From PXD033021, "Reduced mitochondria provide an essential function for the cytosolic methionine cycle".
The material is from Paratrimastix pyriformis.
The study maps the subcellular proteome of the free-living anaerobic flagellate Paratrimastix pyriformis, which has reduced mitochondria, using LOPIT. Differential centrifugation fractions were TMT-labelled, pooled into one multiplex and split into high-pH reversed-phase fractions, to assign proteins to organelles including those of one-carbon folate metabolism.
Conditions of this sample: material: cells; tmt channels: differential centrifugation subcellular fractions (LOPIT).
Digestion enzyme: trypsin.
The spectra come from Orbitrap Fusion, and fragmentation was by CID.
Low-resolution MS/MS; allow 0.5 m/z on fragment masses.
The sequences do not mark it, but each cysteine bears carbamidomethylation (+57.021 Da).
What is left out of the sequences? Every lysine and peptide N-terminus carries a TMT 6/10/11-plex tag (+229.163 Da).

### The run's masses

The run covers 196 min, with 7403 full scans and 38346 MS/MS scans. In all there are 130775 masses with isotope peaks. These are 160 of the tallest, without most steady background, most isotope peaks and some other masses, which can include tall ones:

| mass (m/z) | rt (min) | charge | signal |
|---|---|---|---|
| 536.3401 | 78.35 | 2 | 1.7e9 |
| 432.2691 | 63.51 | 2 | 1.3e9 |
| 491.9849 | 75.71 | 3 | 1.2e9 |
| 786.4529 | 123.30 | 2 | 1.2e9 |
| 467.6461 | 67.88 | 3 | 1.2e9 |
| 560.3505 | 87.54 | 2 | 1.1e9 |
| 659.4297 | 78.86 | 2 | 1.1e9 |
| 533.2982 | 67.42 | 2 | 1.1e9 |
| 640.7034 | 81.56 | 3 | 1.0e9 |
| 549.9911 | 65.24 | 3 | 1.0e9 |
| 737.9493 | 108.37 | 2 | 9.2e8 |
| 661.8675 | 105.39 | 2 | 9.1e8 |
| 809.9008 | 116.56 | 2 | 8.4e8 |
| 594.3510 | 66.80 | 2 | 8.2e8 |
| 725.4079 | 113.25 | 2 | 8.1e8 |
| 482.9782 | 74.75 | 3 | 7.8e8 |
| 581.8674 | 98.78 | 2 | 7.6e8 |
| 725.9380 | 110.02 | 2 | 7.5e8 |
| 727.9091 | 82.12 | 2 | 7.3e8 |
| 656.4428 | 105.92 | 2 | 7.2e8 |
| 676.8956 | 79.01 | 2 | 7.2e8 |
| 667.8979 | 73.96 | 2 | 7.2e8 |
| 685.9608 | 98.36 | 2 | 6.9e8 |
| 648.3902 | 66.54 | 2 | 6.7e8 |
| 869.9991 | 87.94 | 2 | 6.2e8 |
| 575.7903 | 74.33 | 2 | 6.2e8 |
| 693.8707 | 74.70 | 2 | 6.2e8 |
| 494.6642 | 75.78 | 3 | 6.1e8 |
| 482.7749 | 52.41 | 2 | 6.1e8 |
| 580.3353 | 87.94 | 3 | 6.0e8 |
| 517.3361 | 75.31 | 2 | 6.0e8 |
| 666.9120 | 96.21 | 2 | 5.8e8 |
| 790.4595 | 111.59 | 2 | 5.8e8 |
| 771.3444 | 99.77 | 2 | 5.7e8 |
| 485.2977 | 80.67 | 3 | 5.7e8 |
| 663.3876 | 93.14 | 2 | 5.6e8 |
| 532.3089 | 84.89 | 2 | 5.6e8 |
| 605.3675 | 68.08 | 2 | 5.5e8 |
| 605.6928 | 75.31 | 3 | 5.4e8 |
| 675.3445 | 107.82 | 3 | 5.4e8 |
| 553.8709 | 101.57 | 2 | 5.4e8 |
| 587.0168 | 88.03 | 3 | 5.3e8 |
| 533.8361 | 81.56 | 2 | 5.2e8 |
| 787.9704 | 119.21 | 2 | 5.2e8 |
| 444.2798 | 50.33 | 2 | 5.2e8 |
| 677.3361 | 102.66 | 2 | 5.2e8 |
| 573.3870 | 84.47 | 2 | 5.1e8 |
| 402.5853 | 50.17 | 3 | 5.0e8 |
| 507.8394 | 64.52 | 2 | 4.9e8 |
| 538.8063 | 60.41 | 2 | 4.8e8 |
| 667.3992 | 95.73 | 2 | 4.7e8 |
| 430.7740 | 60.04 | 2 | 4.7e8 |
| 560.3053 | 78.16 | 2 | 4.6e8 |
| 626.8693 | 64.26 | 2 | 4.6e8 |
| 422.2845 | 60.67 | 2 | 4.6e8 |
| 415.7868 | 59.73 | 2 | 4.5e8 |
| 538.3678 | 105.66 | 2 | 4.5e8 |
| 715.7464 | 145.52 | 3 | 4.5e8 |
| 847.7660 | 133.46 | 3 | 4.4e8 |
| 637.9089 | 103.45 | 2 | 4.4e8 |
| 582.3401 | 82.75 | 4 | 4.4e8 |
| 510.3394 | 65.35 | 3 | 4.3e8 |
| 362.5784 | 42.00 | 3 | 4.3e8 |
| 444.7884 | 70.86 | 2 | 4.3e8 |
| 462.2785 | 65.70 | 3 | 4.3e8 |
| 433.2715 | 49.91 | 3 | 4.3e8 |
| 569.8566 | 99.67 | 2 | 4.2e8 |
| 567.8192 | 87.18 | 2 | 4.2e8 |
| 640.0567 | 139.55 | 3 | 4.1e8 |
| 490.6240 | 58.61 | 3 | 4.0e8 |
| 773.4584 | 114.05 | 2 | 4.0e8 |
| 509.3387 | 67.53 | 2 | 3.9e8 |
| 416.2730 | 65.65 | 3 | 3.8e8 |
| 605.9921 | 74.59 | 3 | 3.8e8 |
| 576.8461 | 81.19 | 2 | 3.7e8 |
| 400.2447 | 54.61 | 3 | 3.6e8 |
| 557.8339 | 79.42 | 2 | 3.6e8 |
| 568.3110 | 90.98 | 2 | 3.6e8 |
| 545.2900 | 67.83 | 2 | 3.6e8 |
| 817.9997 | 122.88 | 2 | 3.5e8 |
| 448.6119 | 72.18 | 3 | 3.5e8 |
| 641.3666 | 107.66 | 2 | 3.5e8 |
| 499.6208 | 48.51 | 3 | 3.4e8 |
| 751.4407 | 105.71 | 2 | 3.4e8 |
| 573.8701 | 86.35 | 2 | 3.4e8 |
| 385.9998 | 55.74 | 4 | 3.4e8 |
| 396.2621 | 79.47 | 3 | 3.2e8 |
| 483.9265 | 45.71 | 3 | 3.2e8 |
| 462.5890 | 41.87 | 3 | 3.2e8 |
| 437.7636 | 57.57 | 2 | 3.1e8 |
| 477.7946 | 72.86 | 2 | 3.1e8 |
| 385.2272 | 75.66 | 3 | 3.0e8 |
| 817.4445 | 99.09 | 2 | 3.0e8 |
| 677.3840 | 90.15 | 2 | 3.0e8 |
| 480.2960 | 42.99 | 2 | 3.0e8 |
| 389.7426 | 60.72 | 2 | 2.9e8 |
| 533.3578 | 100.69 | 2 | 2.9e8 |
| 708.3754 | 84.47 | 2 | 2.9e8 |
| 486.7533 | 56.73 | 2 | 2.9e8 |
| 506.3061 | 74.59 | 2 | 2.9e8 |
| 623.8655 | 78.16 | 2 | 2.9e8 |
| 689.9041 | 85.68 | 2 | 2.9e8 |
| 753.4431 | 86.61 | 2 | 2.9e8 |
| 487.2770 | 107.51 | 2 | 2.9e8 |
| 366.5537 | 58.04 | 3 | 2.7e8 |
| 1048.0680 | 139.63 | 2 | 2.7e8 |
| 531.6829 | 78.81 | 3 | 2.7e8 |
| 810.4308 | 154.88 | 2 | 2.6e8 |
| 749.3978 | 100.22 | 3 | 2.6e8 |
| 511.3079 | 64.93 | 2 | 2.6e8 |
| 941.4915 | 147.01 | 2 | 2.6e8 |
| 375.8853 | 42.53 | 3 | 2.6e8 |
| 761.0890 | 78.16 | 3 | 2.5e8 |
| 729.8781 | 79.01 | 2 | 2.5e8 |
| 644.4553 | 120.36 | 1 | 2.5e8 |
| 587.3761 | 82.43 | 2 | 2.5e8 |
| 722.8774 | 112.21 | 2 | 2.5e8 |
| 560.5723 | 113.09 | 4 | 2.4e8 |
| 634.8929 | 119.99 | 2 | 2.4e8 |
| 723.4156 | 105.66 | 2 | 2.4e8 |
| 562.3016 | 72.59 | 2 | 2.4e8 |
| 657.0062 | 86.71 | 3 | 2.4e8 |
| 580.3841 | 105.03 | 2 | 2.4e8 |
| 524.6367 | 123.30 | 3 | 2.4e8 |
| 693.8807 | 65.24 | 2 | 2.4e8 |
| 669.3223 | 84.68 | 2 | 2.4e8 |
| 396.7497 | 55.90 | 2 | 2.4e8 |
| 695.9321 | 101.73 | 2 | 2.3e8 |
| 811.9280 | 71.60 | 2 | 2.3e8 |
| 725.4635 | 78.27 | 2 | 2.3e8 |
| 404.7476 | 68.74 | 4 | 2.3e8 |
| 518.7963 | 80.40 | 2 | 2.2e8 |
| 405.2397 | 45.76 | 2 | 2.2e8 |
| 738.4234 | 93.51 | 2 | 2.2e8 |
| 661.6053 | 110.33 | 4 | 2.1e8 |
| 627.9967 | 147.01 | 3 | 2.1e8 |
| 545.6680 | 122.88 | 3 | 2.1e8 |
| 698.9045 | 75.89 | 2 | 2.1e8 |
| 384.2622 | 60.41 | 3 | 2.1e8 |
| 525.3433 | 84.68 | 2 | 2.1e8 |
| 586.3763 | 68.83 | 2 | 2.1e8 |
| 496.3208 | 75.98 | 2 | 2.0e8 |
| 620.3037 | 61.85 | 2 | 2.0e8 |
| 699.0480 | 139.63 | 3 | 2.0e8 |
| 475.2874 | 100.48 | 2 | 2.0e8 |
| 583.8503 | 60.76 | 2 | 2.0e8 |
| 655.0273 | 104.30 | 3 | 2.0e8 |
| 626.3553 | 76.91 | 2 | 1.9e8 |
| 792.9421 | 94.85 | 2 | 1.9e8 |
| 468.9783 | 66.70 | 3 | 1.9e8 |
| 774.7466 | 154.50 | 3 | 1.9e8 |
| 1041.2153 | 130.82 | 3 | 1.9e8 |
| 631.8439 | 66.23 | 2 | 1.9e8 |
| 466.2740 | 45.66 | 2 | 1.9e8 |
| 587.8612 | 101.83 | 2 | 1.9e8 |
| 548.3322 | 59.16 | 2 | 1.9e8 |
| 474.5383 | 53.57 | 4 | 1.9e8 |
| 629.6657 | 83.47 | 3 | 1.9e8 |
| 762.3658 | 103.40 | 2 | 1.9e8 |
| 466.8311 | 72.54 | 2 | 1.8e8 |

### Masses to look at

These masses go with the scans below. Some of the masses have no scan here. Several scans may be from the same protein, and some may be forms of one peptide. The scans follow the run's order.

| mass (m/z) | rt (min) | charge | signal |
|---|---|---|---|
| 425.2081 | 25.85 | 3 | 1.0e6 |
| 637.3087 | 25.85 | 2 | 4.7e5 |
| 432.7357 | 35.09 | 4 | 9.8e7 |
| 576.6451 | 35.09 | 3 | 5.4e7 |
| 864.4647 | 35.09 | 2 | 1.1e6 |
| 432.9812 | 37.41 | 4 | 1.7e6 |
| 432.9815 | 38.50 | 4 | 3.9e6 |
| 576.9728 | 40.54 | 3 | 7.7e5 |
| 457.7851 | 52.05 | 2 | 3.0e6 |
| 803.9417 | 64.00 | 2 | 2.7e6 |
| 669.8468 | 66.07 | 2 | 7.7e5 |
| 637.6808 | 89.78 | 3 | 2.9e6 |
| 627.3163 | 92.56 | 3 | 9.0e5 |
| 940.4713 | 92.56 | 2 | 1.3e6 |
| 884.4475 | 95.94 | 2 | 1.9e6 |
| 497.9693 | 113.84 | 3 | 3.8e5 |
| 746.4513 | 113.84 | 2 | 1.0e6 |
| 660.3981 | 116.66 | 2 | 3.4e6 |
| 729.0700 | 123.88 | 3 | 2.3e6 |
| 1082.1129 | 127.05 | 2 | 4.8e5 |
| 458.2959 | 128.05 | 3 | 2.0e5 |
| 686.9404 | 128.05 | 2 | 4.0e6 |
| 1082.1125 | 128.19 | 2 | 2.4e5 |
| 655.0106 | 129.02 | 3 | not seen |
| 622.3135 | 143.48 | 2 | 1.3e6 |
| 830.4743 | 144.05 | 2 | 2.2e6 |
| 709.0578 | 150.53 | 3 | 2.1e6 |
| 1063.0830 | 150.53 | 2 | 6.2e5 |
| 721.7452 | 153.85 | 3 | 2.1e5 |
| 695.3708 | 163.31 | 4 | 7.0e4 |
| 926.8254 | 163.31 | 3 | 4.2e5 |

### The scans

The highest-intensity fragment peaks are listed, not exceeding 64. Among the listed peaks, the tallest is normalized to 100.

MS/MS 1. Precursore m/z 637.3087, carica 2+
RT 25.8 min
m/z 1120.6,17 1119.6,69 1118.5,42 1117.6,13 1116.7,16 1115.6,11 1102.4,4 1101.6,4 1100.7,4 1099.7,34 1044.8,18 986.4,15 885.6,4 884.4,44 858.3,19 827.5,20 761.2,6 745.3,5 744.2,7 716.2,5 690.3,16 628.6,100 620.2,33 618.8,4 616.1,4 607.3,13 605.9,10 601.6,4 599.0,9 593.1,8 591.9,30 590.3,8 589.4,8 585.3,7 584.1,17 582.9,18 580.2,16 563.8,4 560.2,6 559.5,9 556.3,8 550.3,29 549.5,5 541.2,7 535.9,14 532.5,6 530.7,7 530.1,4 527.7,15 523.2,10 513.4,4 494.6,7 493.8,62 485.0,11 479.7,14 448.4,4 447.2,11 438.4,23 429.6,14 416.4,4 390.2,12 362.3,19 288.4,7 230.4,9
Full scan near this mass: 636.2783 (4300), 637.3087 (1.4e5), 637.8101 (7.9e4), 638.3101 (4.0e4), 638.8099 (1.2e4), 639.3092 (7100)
Proposed sequence: CGHCNQLR
ID confidence: 0.99
Protein: Ubiquitin-60S ribosomal protein L40 (PAPYR_2168, A0ABQ8UVH7)
Fragment assignments:
288.4,y2
362.3,a1
390.2,b1
416.4,y3
447.2,b2
448.4,b2 M+1
493.8,b6^2+
513.4,y4-17
550.3,b7^2+
556.3,a3
628.6,prec-18^2+
690.3,y5
716.2,a4
744.2,b4
827.5,y6
858.3,b5
884.4,y7
885.6,y7 M+1
986.4,b6
1099.7,b7
1100.7,b7 M+1

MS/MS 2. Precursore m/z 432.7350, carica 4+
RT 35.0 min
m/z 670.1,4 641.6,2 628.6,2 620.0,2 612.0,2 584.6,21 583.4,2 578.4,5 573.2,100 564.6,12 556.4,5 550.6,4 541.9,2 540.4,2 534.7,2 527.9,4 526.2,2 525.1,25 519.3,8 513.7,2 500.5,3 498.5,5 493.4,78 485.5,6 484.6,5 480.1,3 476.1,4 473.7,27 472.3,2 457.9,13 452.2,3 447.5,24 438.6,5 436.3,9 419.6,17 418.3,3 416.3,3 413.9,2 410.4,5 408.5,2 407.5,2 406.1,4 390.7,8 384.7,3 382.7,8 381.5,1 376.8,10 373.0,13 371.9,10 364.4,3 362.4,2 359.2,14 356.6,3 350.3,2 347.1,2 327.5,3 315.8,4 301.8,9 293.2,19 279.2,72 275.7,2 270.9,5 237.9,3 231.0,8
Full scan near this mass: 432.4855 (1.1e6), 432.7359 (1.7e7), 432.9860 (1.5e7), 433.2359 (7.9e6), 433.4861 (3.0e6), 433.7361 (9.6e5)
Proposed sequence: CGHCNQLRPK
ID confidence: 0.90
Protein: Ubiquitin-60S ribosomal protein L40 (PAPYR_2168, A0ABQ8UVH7)
Fragment assignments:
373.0,b4^2+
419.6,a2 or b8^3+
436.3,y5^2+
447.5,b2
473.7,y2
573.2,y7^2+
584.6,b3

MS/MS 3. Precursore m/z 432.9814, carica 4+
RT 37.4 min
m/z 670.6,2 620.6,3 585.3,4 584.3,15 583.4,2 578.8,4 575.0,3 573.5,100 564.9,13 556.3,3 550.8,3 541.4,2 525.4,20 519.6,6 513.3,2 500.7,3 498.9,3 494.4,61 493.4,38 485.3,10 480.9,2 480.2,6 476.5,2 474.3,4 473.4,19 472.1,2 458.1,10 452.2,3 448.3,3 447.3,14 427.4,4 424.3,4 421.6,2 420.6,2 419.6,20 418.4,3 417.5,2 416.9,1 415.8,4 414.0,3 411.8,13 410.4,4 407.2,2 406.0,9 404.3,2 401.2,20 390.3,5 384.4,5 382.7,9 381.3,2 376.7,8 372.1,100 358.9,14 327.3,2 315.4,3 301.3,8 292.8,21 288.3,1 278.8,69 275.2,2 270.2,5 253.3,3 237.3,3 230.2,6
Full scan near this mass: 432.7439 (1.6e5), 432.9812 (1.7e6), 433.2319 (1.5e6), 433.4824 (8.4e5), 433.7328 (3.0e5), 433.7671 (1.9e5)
Relative to scan 2, the neutral mass is about 0.99 Da heavier. Shared peaks include that scan's b2, b3, y2 and y7^2+.
Proposed sequence: CGHCNQ[+0.9840]LRPK
ID confidence: 0.65
Close rivals: CGHCN[+0.9840]QLRPK, probability 0.35
The fragments leave the site open.
Protein: Ubiquitin-60S ribosomal protein L40 (PAPYR_2168, A0ABQ8UVH7)
Fragment assignments (best match):
292.8,b3^2+
372.1,y4^2+
382.7,y7^3+
390.3,b1
447.3,b2
448.3,b2 M+1
473.4,y2
474.3,y2 M+1
493.4,y6^2+
494.4,b6^2+
573.5,y7^2+
584.3,b3
585.3,b3 M+1

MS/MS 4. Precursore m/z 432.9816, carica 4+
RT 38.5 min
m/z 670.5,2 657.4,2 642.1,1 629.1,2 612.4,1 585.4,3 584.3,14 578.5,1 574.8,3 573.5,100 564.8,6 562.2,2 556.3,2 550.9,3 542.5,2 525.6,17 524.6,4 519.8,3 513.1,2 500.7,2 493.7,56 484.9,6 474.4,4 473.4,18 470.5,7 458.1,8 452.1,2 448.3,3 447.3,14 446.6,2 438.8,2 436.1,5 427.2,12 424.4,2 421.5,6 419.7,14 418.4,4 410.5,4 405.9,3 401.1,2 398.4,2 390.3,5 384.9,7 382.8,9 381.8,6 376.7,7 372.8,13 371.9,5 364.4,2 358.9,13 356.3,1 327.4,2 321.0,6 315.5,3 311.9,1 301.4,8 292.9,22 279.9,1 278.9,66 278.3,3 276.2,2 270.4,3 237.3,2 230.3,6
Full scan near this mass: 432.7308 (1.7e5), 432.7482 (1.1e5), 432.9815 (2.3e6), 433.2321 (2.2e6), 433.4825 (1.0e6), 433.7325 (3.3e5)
Against scan 2, the neutral mass is about 0.99 Da heavier. The peaks in common include that scan's b2, b3, b4^2+, y2 and y7^2+.
Proposed sequence: CGHCNQ[+0.9840]LRPK
ID confidence: 0.60
Close rivals: CGHCN[+0.9840]QLRPK, probability 0.40
The fragments leave the site open.
Protein: Ubiquitin-60S ribosomal protein L40 (PAPYR_2168, A0ABQ8UVH7)
Fragment assignments (best match):
292.9,b3^2+
372.8,b4^2+
382.8,y7^3+
390.3,b1
419.7,b8^3+
447.3,b2
448.3,b2 M+1
473.4,y2
474.4,y2 M+1
493.7,y6^2+
573.5,y7^2+
584.3,b3
585.4,b3 M+1

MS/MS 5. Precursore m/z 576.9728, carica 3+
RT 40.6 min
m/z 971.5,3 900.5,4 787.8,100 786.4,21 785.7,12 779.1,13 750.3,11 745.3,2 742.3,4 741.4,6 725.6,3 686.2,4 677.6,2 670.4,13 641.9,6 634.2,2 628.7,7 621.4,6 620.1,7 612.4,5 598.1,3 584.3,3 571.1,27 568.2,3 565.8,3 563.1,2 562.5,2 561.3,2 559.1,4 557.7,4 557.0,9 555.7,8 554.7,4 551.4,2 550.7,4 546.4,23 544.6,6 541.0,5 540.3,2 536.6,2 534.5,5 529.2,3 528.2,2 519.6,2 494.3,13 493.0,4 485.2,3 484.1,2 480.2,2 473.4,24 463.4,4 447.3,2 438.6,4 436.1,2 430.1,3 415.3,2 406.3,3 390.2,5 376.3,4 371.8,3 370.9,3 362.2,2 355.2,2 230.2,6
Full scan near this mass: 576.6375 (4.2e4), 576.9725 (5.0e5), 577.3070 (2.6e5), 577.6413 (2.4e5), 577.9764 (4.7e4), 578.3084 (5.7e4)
Compared with scan 2, this peptide measures about 0.99 Da heavier. The peaks in common include that scan's b2, b3 and y2.
Proposed sequence: CGHCNQ[+0.9840]LRPK
ID confidence: 0.50
Close rivals: CGHCN[+0.9840]QLRPK, probability 0.40
The fragments leave the site open.
Protein: Ubiquitin-60S ribosomal protein L40 (PAPYR_2168, A0ABQ8UVH7)
Fragment assignments (best match):
362.2,a1
376.3,y1
390.2,b1
447.3,b2
473.4,y2
494.3,b6^2+
571.1,prec-18^3+
584.3,b3
641.9,y8^2+
670.4,y9^2+

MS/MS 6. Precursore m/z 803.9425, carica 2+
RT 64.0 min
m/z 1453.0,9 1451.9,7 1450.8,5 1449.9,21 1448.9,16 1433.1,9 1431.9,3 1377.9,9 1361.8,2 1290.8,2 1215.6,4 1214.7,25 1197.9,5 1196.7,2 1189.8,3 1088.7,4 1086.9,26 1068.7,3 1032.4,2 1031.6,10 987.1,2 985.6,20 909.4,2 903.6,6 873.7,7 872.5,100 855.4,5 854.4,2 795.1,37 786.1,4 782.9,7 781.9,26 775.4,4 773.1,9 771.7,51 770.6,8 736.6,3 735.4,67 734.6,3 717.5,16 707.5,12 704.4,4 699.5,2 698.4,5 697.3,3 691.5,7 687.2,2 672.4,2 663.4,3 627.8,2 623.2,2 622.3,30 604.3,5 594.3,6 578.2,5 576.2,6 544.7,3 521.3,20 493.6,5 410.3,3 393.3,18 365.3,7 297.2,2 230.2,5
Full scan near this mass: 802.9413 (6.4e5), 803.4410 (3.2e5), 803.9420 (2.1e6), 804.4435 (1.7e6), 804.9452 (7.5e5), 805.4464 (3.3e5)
Proposed sequence: YQTLPAQGTTAAR
ID confidence: 0.99
Protein: Choice-of-anchor D domain (PAPYR_5643, A0ABQ8UIP6)
Fragment assignments:
365.3,a1
393.3,b1
521.3,b2
576.2,y6
594.3,a3
604.3,b3-18
622.3,b3
623.2,b3 M+1
704.4,y7
707.5,a4
717.5,b4-18
735.4,b4
736.6,b4 M+1
775.4,y8
795.1,prec-18^2+
854.4,y9-18
855.4,y9-17
872.5,y9
873.7,y9 M+1
903.6,b6
985.6,y10
1031.6,b7
1068.7,y11-18
1086.9,y11
1088.7,b8
1189.8,b9
1196.7,y12-18
1214.7,y12
1215.6,y12 M+1
1290.8,b10
1361.8,b11
1433.1,b12

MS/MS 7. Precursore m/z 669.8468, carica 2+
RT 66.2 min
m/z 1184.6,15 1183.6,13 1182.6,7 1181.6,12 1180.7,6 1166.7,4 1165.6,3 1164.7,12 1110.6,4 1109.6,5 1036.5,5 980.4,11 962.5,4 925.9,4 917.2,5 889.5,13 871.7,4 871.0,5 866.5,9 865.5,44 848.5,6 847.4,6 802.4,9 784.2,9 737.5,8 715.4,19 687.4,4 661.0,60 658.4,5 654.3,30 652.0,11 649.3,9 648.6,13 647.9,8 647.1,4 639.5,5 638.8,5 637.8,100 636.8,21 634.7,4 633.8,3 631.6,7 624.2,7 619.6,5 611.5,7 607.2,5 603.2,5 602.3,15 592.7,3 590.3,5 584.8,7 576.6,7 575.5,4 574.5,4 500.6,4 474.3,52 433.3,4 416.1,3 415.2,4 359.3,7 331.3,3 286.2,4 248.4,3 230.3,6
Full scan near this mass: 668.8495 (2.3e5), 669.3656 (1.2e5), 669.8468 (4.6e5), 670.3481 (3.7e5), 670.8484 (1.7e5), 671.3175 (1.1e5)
Proposed sequence: EDQISSFQR
ID confidence: 0.99
Protein: Uncharacterized protein (PAPYR_9601, A0ABQ8U9L7)
Fragment assignments:
286.2,y2-17
331.3,a1
359.3,b1
474.3,b2
602.3,b3
603.2,b3 M+1
661.0,prec-18^2+
687.4,a4
715.4,b4
737.5,y6
802.4,b5
847.4,y7-18
848.5,y7-17
865.5,y7
866.5,y7 M+1
889.5,b6
962.5,y8-18
980.4,y8
1036.5,b7
1164.7,b8
1165.6,b8 M+1

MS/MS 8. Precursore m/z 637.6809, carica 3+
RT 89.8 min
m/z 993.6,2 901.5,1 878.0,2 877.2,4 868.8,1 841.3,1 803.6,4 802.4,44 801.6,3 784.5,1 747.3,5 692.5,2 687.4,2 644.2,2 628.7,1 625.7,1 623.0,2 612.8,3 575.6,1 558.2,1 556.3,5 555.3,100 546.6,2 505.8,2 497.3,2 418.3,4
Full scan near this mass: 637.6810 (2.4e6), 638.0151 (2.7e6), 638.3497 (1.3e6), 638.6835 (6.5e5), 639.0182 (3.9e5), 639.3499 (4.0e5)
Proposed sequence: TQVEDVPLRPEWGR
ID confidence: 0.99
Protein: Synapsin Ia (PAPYR_9103, A0ABQ8U993)
Fragment assignments:
418.3,y3
555.3,y9^2+
612.8,y10^2+
644.2,y5
747.3,b11^2+
802.4,b5
803.6,b5 M+1

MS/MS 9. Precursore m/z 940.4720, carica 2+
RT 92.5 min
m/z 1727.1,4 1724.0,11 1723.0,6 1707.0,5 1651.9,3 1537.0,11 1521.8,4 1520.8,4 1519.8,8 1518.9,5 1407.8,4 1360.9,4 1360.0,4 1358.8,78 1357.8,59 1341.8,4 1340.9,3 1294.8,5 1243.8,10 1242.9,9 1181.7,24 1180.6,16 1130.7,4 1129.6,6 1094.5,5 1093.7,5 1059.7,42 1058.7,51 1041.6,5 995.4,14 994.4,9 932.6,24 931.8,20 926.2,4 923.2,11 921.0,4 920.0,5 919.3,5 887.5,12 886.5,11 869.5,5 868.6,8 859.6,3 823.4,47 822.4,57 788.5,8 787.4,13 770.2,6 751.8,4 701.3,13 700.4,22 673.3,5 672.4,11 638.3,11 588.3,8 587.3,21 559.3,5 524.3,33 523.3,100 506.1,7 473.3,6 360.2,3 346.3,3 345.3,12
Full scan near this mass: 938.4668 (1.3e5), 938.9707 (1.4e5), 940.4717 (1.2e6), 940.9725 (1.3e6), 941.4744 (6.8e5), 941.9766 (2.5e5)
Proposed sequence: DQNISVGDAIDYGQR
ID confidence: 0.99
Protein: Parkin coregulated protein (PAPYR_5638, A0ABQ8UMG7)
Fragment assignments:
345.3,b1
360.2,y3
473.3,b2
523.3,y4
524.3,y4 M+1
559.3,a3
587.3,b3
588.3,b3 M+1
638.3,y5
672.4,a4
700.4,b4
701.3,b4 M+1
787.4,b5
788.5,b5 M+1
822.4,y7
868.6,b6-18
886.5,b6
994.4,y9
1041.6,b8-17
1058.7,b8
1059.7,b8 M+1
1093.7,y10
1129.6,b9
1130.7,b9 M+1
1180.6,y11
1357.8,b11
1407.8,y13
1518.9,y14-17

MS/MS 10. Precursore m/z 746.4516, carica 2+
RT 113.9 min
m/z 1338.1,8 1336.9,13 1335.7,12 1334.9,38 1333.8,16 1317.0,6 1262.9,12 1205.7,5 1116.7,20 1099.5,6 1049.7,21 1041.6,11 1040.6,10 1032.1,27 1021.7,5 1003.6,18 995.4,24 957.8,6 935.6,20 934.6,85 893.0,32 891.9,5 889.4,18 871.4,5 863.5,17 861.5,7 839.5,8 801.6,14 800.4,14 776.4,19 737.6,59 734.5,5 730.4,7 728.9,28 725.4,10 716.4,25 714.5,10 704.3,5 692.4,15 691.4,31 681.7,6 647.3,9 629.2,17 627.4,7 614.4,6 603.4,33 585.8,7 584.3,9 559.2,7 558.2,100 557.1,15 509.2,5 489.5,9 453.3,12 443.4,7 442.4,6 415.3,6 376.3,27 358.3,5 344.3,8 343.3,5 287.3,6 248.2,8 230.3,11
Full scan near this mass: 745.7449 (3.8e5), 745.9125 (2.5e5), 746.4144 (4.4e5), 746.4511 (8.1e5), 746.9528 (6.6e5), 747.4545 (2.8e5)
Proposed sequence: GGVDAFINIK
ID confidence: 0.99
Protein: Parkin coregulated protein (PAPYR_5638, A0ABQ8UMG7)
Fragment assignments:
287.3,b1
344.3,b2
358.3,y1-18
376.3,y1
415.3,a3
443.4,b3
489.5,y2
558.2,b4
559.2,b4 M+1
603.4,y3
629.2,b5
716.4,y4
737.6,prec-18^2+
776.4,b6
861.5,a7
863.5,y5
871.4,b7-18
889.4,b7
934.6,y6
935.6,y6 M+1
1003.6,b8
1049.7,y7
1099.5,b9-17
1116.7,b9
1205.7,y9

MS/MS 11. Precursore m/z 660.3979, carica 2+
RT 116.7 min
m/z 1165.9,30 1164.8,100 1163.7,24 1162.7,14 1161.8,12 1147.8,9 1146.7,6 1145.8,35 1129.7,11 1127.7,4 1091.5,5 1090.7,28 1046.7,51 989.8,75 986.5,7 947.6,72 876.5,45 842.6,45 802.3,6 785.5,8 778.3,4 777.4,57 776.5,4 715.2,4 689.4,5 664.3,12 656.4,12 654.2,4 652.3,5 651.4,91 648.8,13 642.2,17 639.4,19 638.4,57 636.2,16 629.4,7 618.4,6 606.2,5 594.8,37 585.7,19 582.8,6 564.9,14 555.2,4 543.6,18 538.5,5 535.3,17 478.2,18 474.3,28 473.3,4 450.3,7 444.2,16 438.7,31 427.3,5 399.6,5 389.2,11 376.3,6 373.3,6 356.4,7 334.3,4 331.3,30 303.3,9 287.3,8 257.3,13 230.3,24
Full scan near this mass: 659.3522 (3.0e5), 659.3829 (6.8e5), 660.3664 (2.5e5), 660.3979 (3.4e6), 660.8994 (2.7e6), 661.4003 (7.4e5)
Proposed sequence: TFGELVAVVR
ID confidence: 0.99
Protein: Proteasome activator subunit 4 (PAPYR_5487, A0ABQ8UJY1)
Fragment assignments:
257.3,y2-17
303.3,a1
331.3,b1
356.4,y3-17
373.3,y3
427.3,y4-17
444.2,y4
450.3,a2
478.2,b2
535.3,b3
543.6,y5
651.4,prec-18^2+
656.4,y6
664.3,b4
777.4,b5
778.3,b5 M+1
785.5,y7
842.6,y8
876.5,b6
947.6,b7
989.8,y9
1046.7,b8
1127.7,b9-18
1145.8,b9
1146.7,b9 M+1

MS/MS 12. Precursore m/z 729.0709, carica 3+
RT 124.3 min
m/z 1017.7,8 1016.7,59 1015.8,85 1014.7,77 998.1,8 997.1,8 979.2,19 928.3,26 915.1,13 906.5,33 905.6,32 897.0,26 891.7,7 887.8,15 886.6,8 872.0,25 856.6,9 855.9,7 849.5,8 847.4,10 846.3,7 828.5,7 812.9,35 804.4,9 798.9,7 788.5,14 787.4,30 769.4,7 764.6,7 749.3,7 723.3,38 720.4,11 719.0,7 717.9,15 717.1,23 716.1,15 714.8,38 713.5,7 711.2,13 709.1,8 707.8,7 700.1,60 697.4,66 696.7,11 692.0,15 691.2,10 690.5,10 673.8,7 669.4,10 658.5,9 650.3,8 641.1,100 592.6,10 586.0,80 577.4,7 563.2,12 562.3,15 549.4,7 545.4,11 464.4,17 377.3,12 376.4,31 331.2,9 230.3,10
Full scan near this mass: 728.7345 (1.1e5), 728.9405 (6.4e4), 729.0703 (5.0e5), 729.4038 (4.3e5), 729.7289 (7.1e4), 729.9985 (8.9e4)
Proposed sequence: TITLEVEGADTIESVK plus a sodium ion in place of a proton (+21.982 Da), site not determined
ID confidence: 0.90
Protein: Ubiquitin-60S ribosomal protein L40 (PAPYR_2168, A0ABQ8UVH7)
Fragment assignments:
331.2,b1
376.4,y1
545.4,b3
562.3,y3
586.0,y9^2+
641.1,b10^2+
650.3,y10^2+
658.5,b4
700.1,y11^2+
723.3,prec-18^3+
764.6,y12^2+
769.4,b5-18
787.4,b5
788.5,b5 M+1
804.4,y5
812.9,b13^2+
855.9,b14^2+
886.6,b6
905.6,y6
928.3,y15^2+
1015.8,b7
1016.7,b7 M+1

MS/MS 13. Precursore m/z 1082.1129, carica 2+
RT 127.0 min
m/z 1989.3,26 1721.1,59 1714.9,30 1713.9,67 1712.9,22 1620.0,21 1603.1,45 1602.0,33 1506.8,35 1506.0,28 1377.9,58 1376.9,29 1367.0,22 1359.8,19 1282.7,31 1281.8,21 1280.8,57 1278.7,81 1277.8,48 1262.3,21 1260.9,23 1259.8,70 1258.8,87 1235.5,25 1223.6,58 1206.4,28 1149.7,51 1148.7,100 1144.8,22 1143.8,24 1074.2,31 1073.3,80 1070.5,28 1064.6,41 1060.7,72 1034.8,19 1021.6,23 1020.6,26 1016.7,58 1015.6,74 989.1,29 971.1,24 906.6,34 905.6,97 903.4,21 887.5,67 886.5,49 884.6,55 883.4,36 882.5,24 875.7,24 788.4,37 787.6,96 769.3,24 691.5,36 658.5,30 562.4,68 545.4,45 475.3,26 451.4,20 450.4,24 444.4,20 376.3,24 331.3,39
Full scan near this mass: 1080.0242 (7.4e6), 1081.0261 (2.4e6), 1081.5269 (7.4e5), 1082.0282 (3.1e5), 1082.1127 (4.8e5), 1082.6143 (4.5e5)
Relative to scan 12, this peptide measures about 21.98 Da lighter. Shared peaks include scan 12's b3, b4, b5, b6, b7, y1, y3 and y6.
Proposed sequence: TITLEVEGADTIESVK
ID confidence: 0.99
Protein: Ubiquitin-60S ribosomal protein L40 (PAPYR_2168, A0ABQ8UVH7)
Fragment assignments:
331.3,b1
376.3,y1
444.4,b2
475.3,y2
545.4,b3
562.4,y3
658.5,b4
691.5,y4
787.6,b5
788.4,b5 M+1
886.5,b6
905.6,y6
906.6,y6 M+1
1015.6,b7
1016.7,b7 M+1
1020.6,y7
1073.3,prec-18^2+
1143.8,b9
1144.8,b9 M+1
1148.7,y9
1149.7,y9 M+1
1258.8,b10
1259.8,b10 M+1
1277.8,y10
1359.8,b11
1376.9,y11
1506.0,y12
1602.0,b13

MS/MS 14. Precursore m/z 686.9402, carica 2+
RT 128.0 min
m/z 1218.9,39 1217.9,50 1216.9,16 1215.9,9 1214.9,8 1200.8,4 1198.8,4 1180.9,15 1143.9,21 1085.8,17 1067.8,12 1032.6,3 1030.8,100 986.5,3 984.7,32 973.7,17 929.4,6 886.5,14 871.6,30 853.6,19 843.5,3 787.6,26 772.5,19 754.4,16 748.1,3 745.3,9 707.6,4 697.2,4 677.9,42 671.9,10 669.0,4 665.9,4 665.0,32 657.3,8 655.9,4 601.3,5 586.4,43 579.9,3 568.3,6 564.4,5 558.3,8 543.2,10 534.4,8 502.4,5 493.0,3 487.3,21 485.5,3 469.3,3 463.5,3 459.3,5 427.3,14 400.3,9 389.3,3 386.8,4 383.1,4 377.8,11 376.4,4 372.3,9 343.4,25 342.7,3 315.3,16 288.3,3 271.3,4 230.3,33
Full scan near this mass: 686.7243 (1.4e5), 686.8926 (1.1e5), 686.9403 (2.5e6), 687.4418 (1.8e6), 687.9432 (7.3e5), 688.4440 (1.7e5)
Proposed sequence: IGSVVSVITLR
ID confidence: 0.99
Protein: Exosome complex exonuclease RRP4 (PAPYR_5667, A0ABQ8UGW2)
Fragment assignments:
271.3,y2-17
288.3,y2
315.3,a1
343.4,b1
372.3,a2 or y3-17
389.3,y3
400.3,b2
459.3,a3
469.3,b3-18
485.5,y4-17
487.3,b3
502.4,y4
568.3,b4-18
586.4,b4
677.9,prec-18^2+
754.4,b6-18
772.5,b6
787.6,y7
853.6,b7-18
871.6,b7
886.5,y8
973.7,y9
984.7,b8
1030.8,y10
1067.8,b9-18
1085.8,b9
1180.9,b10-18
1198.8,b10

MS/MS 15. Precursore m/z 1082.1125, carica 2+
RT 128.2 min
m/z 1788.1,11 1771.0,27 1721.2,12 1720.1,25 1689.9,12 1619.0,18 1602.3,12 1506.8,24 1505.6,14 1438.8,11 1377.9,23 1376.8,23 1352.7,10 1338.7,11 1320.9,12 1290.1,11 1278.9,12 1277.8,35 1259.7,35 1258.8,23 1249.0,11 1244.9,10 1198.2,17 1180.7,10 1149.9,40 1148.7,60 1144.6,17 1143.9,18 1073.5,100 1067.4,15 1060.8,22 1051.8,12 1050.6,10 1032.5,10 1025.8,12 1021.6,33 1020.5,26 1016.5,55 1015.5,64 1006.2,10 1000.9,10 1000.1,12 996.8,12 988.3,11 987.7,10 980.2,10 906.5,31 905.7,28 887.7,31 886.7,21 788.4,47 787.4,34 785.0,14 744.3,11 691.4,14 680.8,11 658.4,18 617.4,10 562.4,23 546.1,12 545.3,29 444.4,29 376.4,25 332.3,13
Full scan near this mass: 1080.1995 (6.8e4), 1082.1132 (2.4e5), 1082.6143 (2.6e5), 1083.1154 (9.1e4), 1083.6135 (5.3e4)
The same precursor as scan 13. Recurring here: scan 13's y1, y3, y4, y6, y7, y9, y10 and y11.
Proposed sequence: TITLEVEGADTIESVK
ID confidence: 0.99
Protein: Ubiquitin-60S ribosomal protein L40 (PAPYR_2168, A0ABQ8UVH7)
Fragment assignments:
376.4,y1
444.4,b2
545.3,b3
546.1,b3 M+1
562.4,y3
658.4,b4
691.4,y4
787.4,b5
886.7,b6
887.7,y6-18
905.7,y6
987.7,a7
1015.5,b7
1020.5,y7
1073.5,prec-18^2+
1143.9,b9
1148.7,y9
1258.8,b10
1277.8,y10
1278.9,y10 M+1
1376.8,y11
1377.9,y11 M+1
1619.0,y13
1720.1,y14
1721.2,y14 M+1
1788.1,b15

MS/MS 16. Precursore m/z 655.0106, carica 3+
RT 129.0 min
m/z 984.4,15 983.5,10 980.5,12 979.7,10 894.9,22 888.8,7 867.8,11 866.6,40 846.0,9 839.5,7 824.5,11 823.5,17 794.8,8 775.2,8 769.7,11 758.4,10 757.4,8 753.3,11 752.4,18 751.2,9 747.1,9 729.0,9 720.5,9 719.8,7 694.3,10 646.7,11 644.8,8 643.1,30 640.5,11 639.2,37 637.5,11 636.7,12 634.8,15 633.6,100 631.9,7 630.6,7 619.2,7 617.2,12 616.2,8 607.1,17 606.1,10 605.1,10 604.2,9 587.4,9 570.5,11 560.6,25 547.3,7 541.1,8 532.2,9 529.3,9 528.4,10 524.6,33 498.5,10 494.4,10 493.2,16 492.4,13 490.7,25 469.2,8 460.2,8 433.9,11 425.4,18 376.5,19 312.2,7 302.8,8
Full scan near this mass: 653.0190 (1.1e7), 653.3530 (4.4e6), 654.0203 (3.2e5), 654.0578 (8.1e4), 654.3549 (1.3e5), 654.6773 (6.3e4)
Proposed sequence: LFGGM[+15.9949]DLCALDVLHR at M+1
ID confidence: 0.99
Protein: Synapsin Ia (PAPYR_9103, A0ABQ8U993)
Fragment assignments:
312.2,y2
425.4,y3
492.4,y8^2+
524.6,y4
547.3,b3
570.5,b8^2+
639.2,y5
719.8,b11^2+
752.4,y6
753.3,y6 M+1
769.7,b12^2+
823.5,y7
824.5,y7 M+1
866.6,b6
894.9,b14^2+
979.7,b7
983.5,y8

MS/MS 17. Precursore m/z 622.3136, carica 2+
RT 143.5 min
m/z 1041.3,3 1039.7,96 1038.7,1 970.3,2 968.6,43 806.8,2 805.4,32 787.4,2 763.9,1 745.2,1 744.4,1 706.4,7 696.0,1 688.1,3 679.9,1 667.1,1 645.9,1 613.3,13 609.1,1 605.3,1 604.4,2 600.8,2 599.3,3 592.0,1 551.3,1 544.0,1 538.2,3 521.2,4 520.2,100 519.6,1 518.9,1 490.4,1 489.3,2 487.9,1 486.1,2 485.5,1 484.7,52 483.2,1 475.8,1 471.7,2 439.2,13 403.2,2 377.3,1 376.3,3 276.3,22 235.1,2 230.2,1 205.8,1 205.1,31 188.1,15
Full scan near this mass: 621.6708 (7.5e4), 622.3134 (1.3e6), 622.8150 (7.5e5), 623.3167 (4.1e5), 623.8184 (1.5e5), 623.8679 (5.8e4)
Proposed sequence: FEAEVYAW
ID confidence: 0.99
Protein: Uncharacterized protein (PAPYR_5406, A0ABQ8UI14)
Fragment assignments:
188.1,y1-17
205.1,y1
276.3,y2
439.2,y3
538.2,y4
613.3,prec-18^2+
706.4,b4
805.4,b5
968.6,b6
1039.7,b7

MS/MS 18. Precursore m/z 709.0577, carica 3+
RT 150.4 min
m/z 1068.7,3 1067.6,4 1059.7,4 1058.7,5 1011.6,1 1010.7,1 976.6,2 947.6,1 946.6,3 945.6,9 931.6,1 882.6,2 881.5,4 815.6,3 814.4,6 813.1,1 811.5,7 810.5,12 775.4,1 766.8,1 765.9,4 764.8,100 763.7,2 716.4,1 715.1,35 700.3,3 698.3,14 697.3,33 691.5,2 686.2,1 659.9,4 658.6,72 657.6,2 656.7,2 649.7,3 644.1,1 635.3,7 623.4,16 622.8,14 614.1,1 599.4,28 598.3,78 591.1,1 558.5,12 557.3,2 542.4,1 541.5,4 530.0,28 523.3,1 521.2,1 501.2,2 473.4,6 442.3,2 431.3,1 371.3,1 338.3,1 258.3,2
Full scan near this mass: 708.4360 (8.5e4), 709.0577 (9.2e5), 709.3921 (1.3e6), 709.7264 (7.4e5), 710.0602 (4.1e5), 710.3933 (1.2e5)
Proposed sequence: LVVSGEMIGEALVPYYR
ID confidence: 0.99
Protein: Parkin coregulated protein (PAPYR_5638, A0ABQ8UMG7)
Fragment assignments:
530.0,b8^2+
541.5,b3
542.4,b3 M+1
558.5,b9^2+
598.3,y4
599.4,y4 M+1
622.8,b10^2+
658.6,b11^2+
697.3,y5
698.3,y5 M+1
715.1,b12^2+
764.8,b13^2+
810.5,y6
811.5,y6 M+1
814.4,b6
815.6,b6 M+1
881.5,y7
882.6,y7 M+1
945.6,b7
946.6,b7 M+1
1058.7,b8
1059.7,b8 M+1
1067.6,y9
1068.7,y9 M+1

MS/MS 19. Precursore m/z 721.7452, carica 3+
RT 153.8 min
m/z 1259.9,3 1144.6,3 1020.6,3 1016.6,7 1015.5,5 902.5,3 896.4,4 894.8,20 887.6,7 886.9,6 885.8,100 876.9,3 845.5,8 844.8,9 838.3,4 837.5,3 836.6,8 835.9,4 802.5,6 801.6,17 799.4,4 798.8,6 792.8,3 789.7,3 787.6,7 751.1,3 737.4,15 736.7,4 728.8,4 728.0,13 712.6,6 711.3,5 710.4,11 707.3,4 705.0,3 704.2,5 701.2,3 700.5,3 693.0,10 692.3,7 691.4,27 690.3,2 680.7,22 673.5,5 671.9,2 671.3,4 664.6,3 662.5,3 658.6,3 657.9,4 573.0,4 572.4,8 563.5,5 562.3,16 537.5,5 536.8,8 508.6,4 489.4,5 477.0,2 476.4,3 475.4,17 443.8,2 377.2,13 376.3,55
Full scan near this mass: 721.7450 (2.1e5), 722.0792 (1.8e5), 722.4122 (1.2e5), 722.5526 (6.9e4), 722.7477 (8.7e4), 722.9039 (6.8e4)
The same neutral mass as scan 13, at another charge, but 27 min later. Shared peaks include that scan's b4, b7, y1, y2, y3, y4 and y7.
Proposed sequence: TITLEVEGADTIESVK
ID confidence: 0.99
Protein: Ubiquitin-60S ribosomal protein L40 (PAPYR_2168, A0ABQ8UVH7)
Fragment assignments:
376.3,y1
377.2,y1 M+1
475.4,y2
476.4,y2 M+1
536.8,b8^2+
562.3,y3
658.6,b4
673.5,y4-18
680.7,b11^2+
691.4,y4
692.3,y4 M+1
728.0,b12-18^2+
801.6,b13^2+
844.8,b14^2+
885.8,b15-18^2+
887.6,y6-18
894.8,b15^2+
1015.5,b7
1020.6,y7

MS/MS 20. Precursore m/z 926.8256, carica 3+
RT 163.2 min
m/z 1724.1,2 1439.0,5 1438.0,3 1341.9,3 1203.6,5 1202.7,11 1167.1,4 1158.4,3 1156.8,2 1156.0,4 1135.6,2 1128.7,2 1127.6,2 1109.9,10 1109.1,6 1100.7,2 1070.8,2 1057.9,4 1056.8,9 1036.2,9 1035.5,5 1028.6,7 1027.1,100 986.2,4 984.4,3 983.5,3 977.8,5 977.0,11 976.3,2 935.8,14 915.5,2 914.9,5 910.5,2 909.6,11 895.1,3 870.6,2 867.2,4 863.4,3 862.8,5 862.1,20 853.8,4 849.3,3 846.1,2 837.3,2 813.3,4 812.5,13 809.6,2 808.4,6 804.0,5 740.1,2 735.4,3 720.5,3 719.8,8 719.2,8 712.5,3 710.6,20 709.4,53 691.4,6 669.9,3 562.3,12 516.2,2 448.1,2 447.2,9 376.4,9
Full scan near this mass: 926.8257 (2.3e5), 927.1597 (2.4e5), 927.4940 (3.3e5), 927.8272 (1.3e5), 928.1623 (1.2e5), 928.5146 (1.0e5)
Proposed sequence: TYQLTM[+15.9949]SGPNVWVFTVFDAK
ID confidence: 0.99
Protein: Uncharacterized protein (PAPYR_5406, A0ABQ8UI14)
Fragment assignments:
376.4,y1
447.2,y2
448.1,y2 M+1
562.3,y3
669.9,b10^2+
691.4,y4-18
709.4,y4
719.8,b11^2+
735.4,b4
808.4,y5
809.6,y5 M+1
812.5,b12^2+
846.1,y13-18^2+
862.1,b13^2+
909.6,y6
910.5,y6 M+1
935.8,b14^2+
977.0,b15-18^2+
983.5,b6
986.2,b15^2+
1035.5,b16^2+
1056.8,y7
1057.9,y7 M+1
1109.1,b17^2+
1127.6,b8
1341.9,y9

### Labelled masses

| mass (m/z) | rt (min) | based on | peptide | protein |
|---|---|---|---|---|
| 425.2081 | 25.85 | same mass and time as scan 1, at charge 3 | CGHCNQLR | Ubiquitin-60S ribosomal protein L40 (A0ABQ8UVH7) |
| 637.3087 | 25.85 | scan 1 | CGHCNQLR | Ubiquitin-60S ribosomal protein L40 (A0ABQ8UVH7) |
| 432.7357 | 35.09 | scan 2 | CGHCNQLRPK | Ubiquitin-60S ribosomal protein L40 (A0ABQ8UVH7) |
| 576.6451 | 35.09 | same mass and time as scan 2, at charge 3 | CGHCNQLRPK | Ubiquitin-60S ribosomal protein L40 (A0ABQ8UVH7) |
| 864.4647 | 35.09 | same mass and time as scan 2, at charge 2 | CGHCNQLRPK | Ubiquitin-60S ribosomal protein L40 (A0ABQ8UVH7) |
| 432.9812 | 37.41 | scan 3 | CGHCNQ[+0.9840]LRPK (site uncertain) | Ubiquitin-60S ribosomal protein L40 (A0ABQ8UVH7) |
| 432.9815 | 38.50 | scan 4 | CGHCNQ[+0.9840]LRPK (site uncertain) | Ubiquitin-60S ribosomal protein L40 (A0ABQ8UVH7) |
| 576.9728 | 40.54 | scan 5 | CGHCNQ[+0.9840]LRPK (site uncertain) | Ubiquitin-60S ribosomal protein L40 (A0ABQ8UVH7) |
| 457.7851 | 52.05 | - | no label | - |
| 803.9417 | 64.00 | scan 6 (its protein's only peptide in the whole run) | YQTLPAQGTTAAR | Choice-of-anchor D domain (A0ABQ8UIP6) (rests on one peptide) |
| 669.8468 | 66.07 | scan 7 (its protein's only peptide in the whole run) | EDQISSFQR | Uncharacterized protein (A0ABQ8U9L7) (rests on one peptide) |
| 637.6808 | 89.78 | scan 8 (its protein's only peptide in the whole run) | TQVEDVPLRPEWGR | Synapsin Ia (A0ABQ8U993) (rests on one peptide) |
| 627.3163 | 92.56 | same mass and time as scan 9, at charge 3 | DQNISVGDAIDYGQR | Parkin coregulated protein (A0ABQ8UMG7) |
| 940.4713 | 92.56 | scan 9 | DQNISVGDAIDYGQR | Parkin coregulated protein (A0ABQ8UMG7) |
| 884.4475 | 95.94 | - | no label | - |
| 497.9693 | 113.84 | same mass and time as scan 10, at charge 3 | GGVDAFINIK | Parkin coregulated protein (A0ABQ8UMG7) |
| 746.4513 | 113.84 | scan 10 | GGVDAFINIK | Parkin coregulated protein (A0ABQ8UMG7) |
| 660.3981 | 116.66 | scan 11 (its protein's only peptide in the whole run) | TFGELVAVVR | Proteasome activator subunit 4 (A0ABQ8UJY1) (rests on one peptide) |
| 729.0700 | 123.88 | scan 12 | TITLEVEGADTIESVK with a sodium ion in place of a proton (+21.982 Da); the site is not settled | Ubiquitin-60S ribosomal protein L40 (A0ABQ8UVH7) |
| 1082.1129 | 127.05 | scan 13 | TITLEVEGADTIESVK | Ubiquitin-60S ribosomal protein L40 (A0ABQ8UVH7) |
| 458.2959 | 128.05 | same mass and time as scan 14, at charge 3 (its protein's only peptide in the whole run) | IGSVVSVITLR | Exosome complex exonuclease RRP4 (A0ABQ8UGW2) (rests on one peptide) |
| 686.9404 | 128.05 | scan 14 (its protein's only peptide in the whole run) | IGSVVSVITLR | Exosome complex exonuclease RRP4 (A0ABQ8UGW2) (rests on one peptide) |
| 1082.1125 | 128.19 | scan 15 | TITLEVEGADTIESVK | Ubiquitin-60S ribosomal protein L40 (A0ABQ8UVH7) |
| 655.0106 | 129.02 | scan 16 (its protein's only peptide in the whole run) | LFGGM[+15.9949]DLCALDVLHR at M+1 | Synapsin Ia (A0ABQ8U993) (rests on one peptide) |
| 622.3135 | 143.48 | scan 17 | FEAEVYAW | Uncharacterized protein (A0ABQ8UI14) |
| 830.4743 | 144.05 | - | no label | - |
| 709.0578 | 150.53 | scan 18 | LVVSGEMIGEALVPYYR | Parkin coregulated protein (A0ABQ8UMG7) |
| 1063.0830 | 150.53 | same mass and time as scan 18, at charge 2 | LVVSGEMIGEALVPYYR | Parkin coregulated protein (A0ABQ8UMG7) |
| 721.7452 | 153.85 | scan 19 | TITLEVEGADTIESVK | Ubiquitin-60S ribosomal protein L40 (A0ABQ8UVH7) |
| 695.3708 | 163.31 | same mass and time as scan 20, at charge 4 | TYQLTM[+15.9949]SGPNVWVFTVFDAK | Uncharacterized protein (A0ABQ8UI14) |
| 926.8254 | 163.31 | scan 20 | TYQLTM[+15.9949]SGPNVWVFTVFDAK | Uncharacterized protein (A0ABQ8UI14) |

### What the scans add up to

- Scans 1, 2, 3, 4, 5, 12, 13, 15 and 19: 3 peptides of Ubiquitin-60S ribosomal protein L40 (PAPYR_2168, A0ABQ8UVH7). These scans cover residues 12-27 and 115-124 of its 128 residues.
- Scans 8 and 16: 2 peptides of Synapsin Ia (PAPYR_9103, A0ABQ8U993). These scans cover residues 335-348 and 356-370 of its 519 residues.
- Scans 9, 10 and 18: 3 peptides of Parkin coregulated protein (PAPYR_5638, A0ABQ8UMG7). These scans cover residues 155-171, 182-196 and 216-225 of its 237 residues.
- Scans 17 and 20: 2 peptides of Uncharacterized protein (PAPYR_5406, A0ABQ8UI14). These scans cover residues 243-250 and 287-306 of its 403 residues.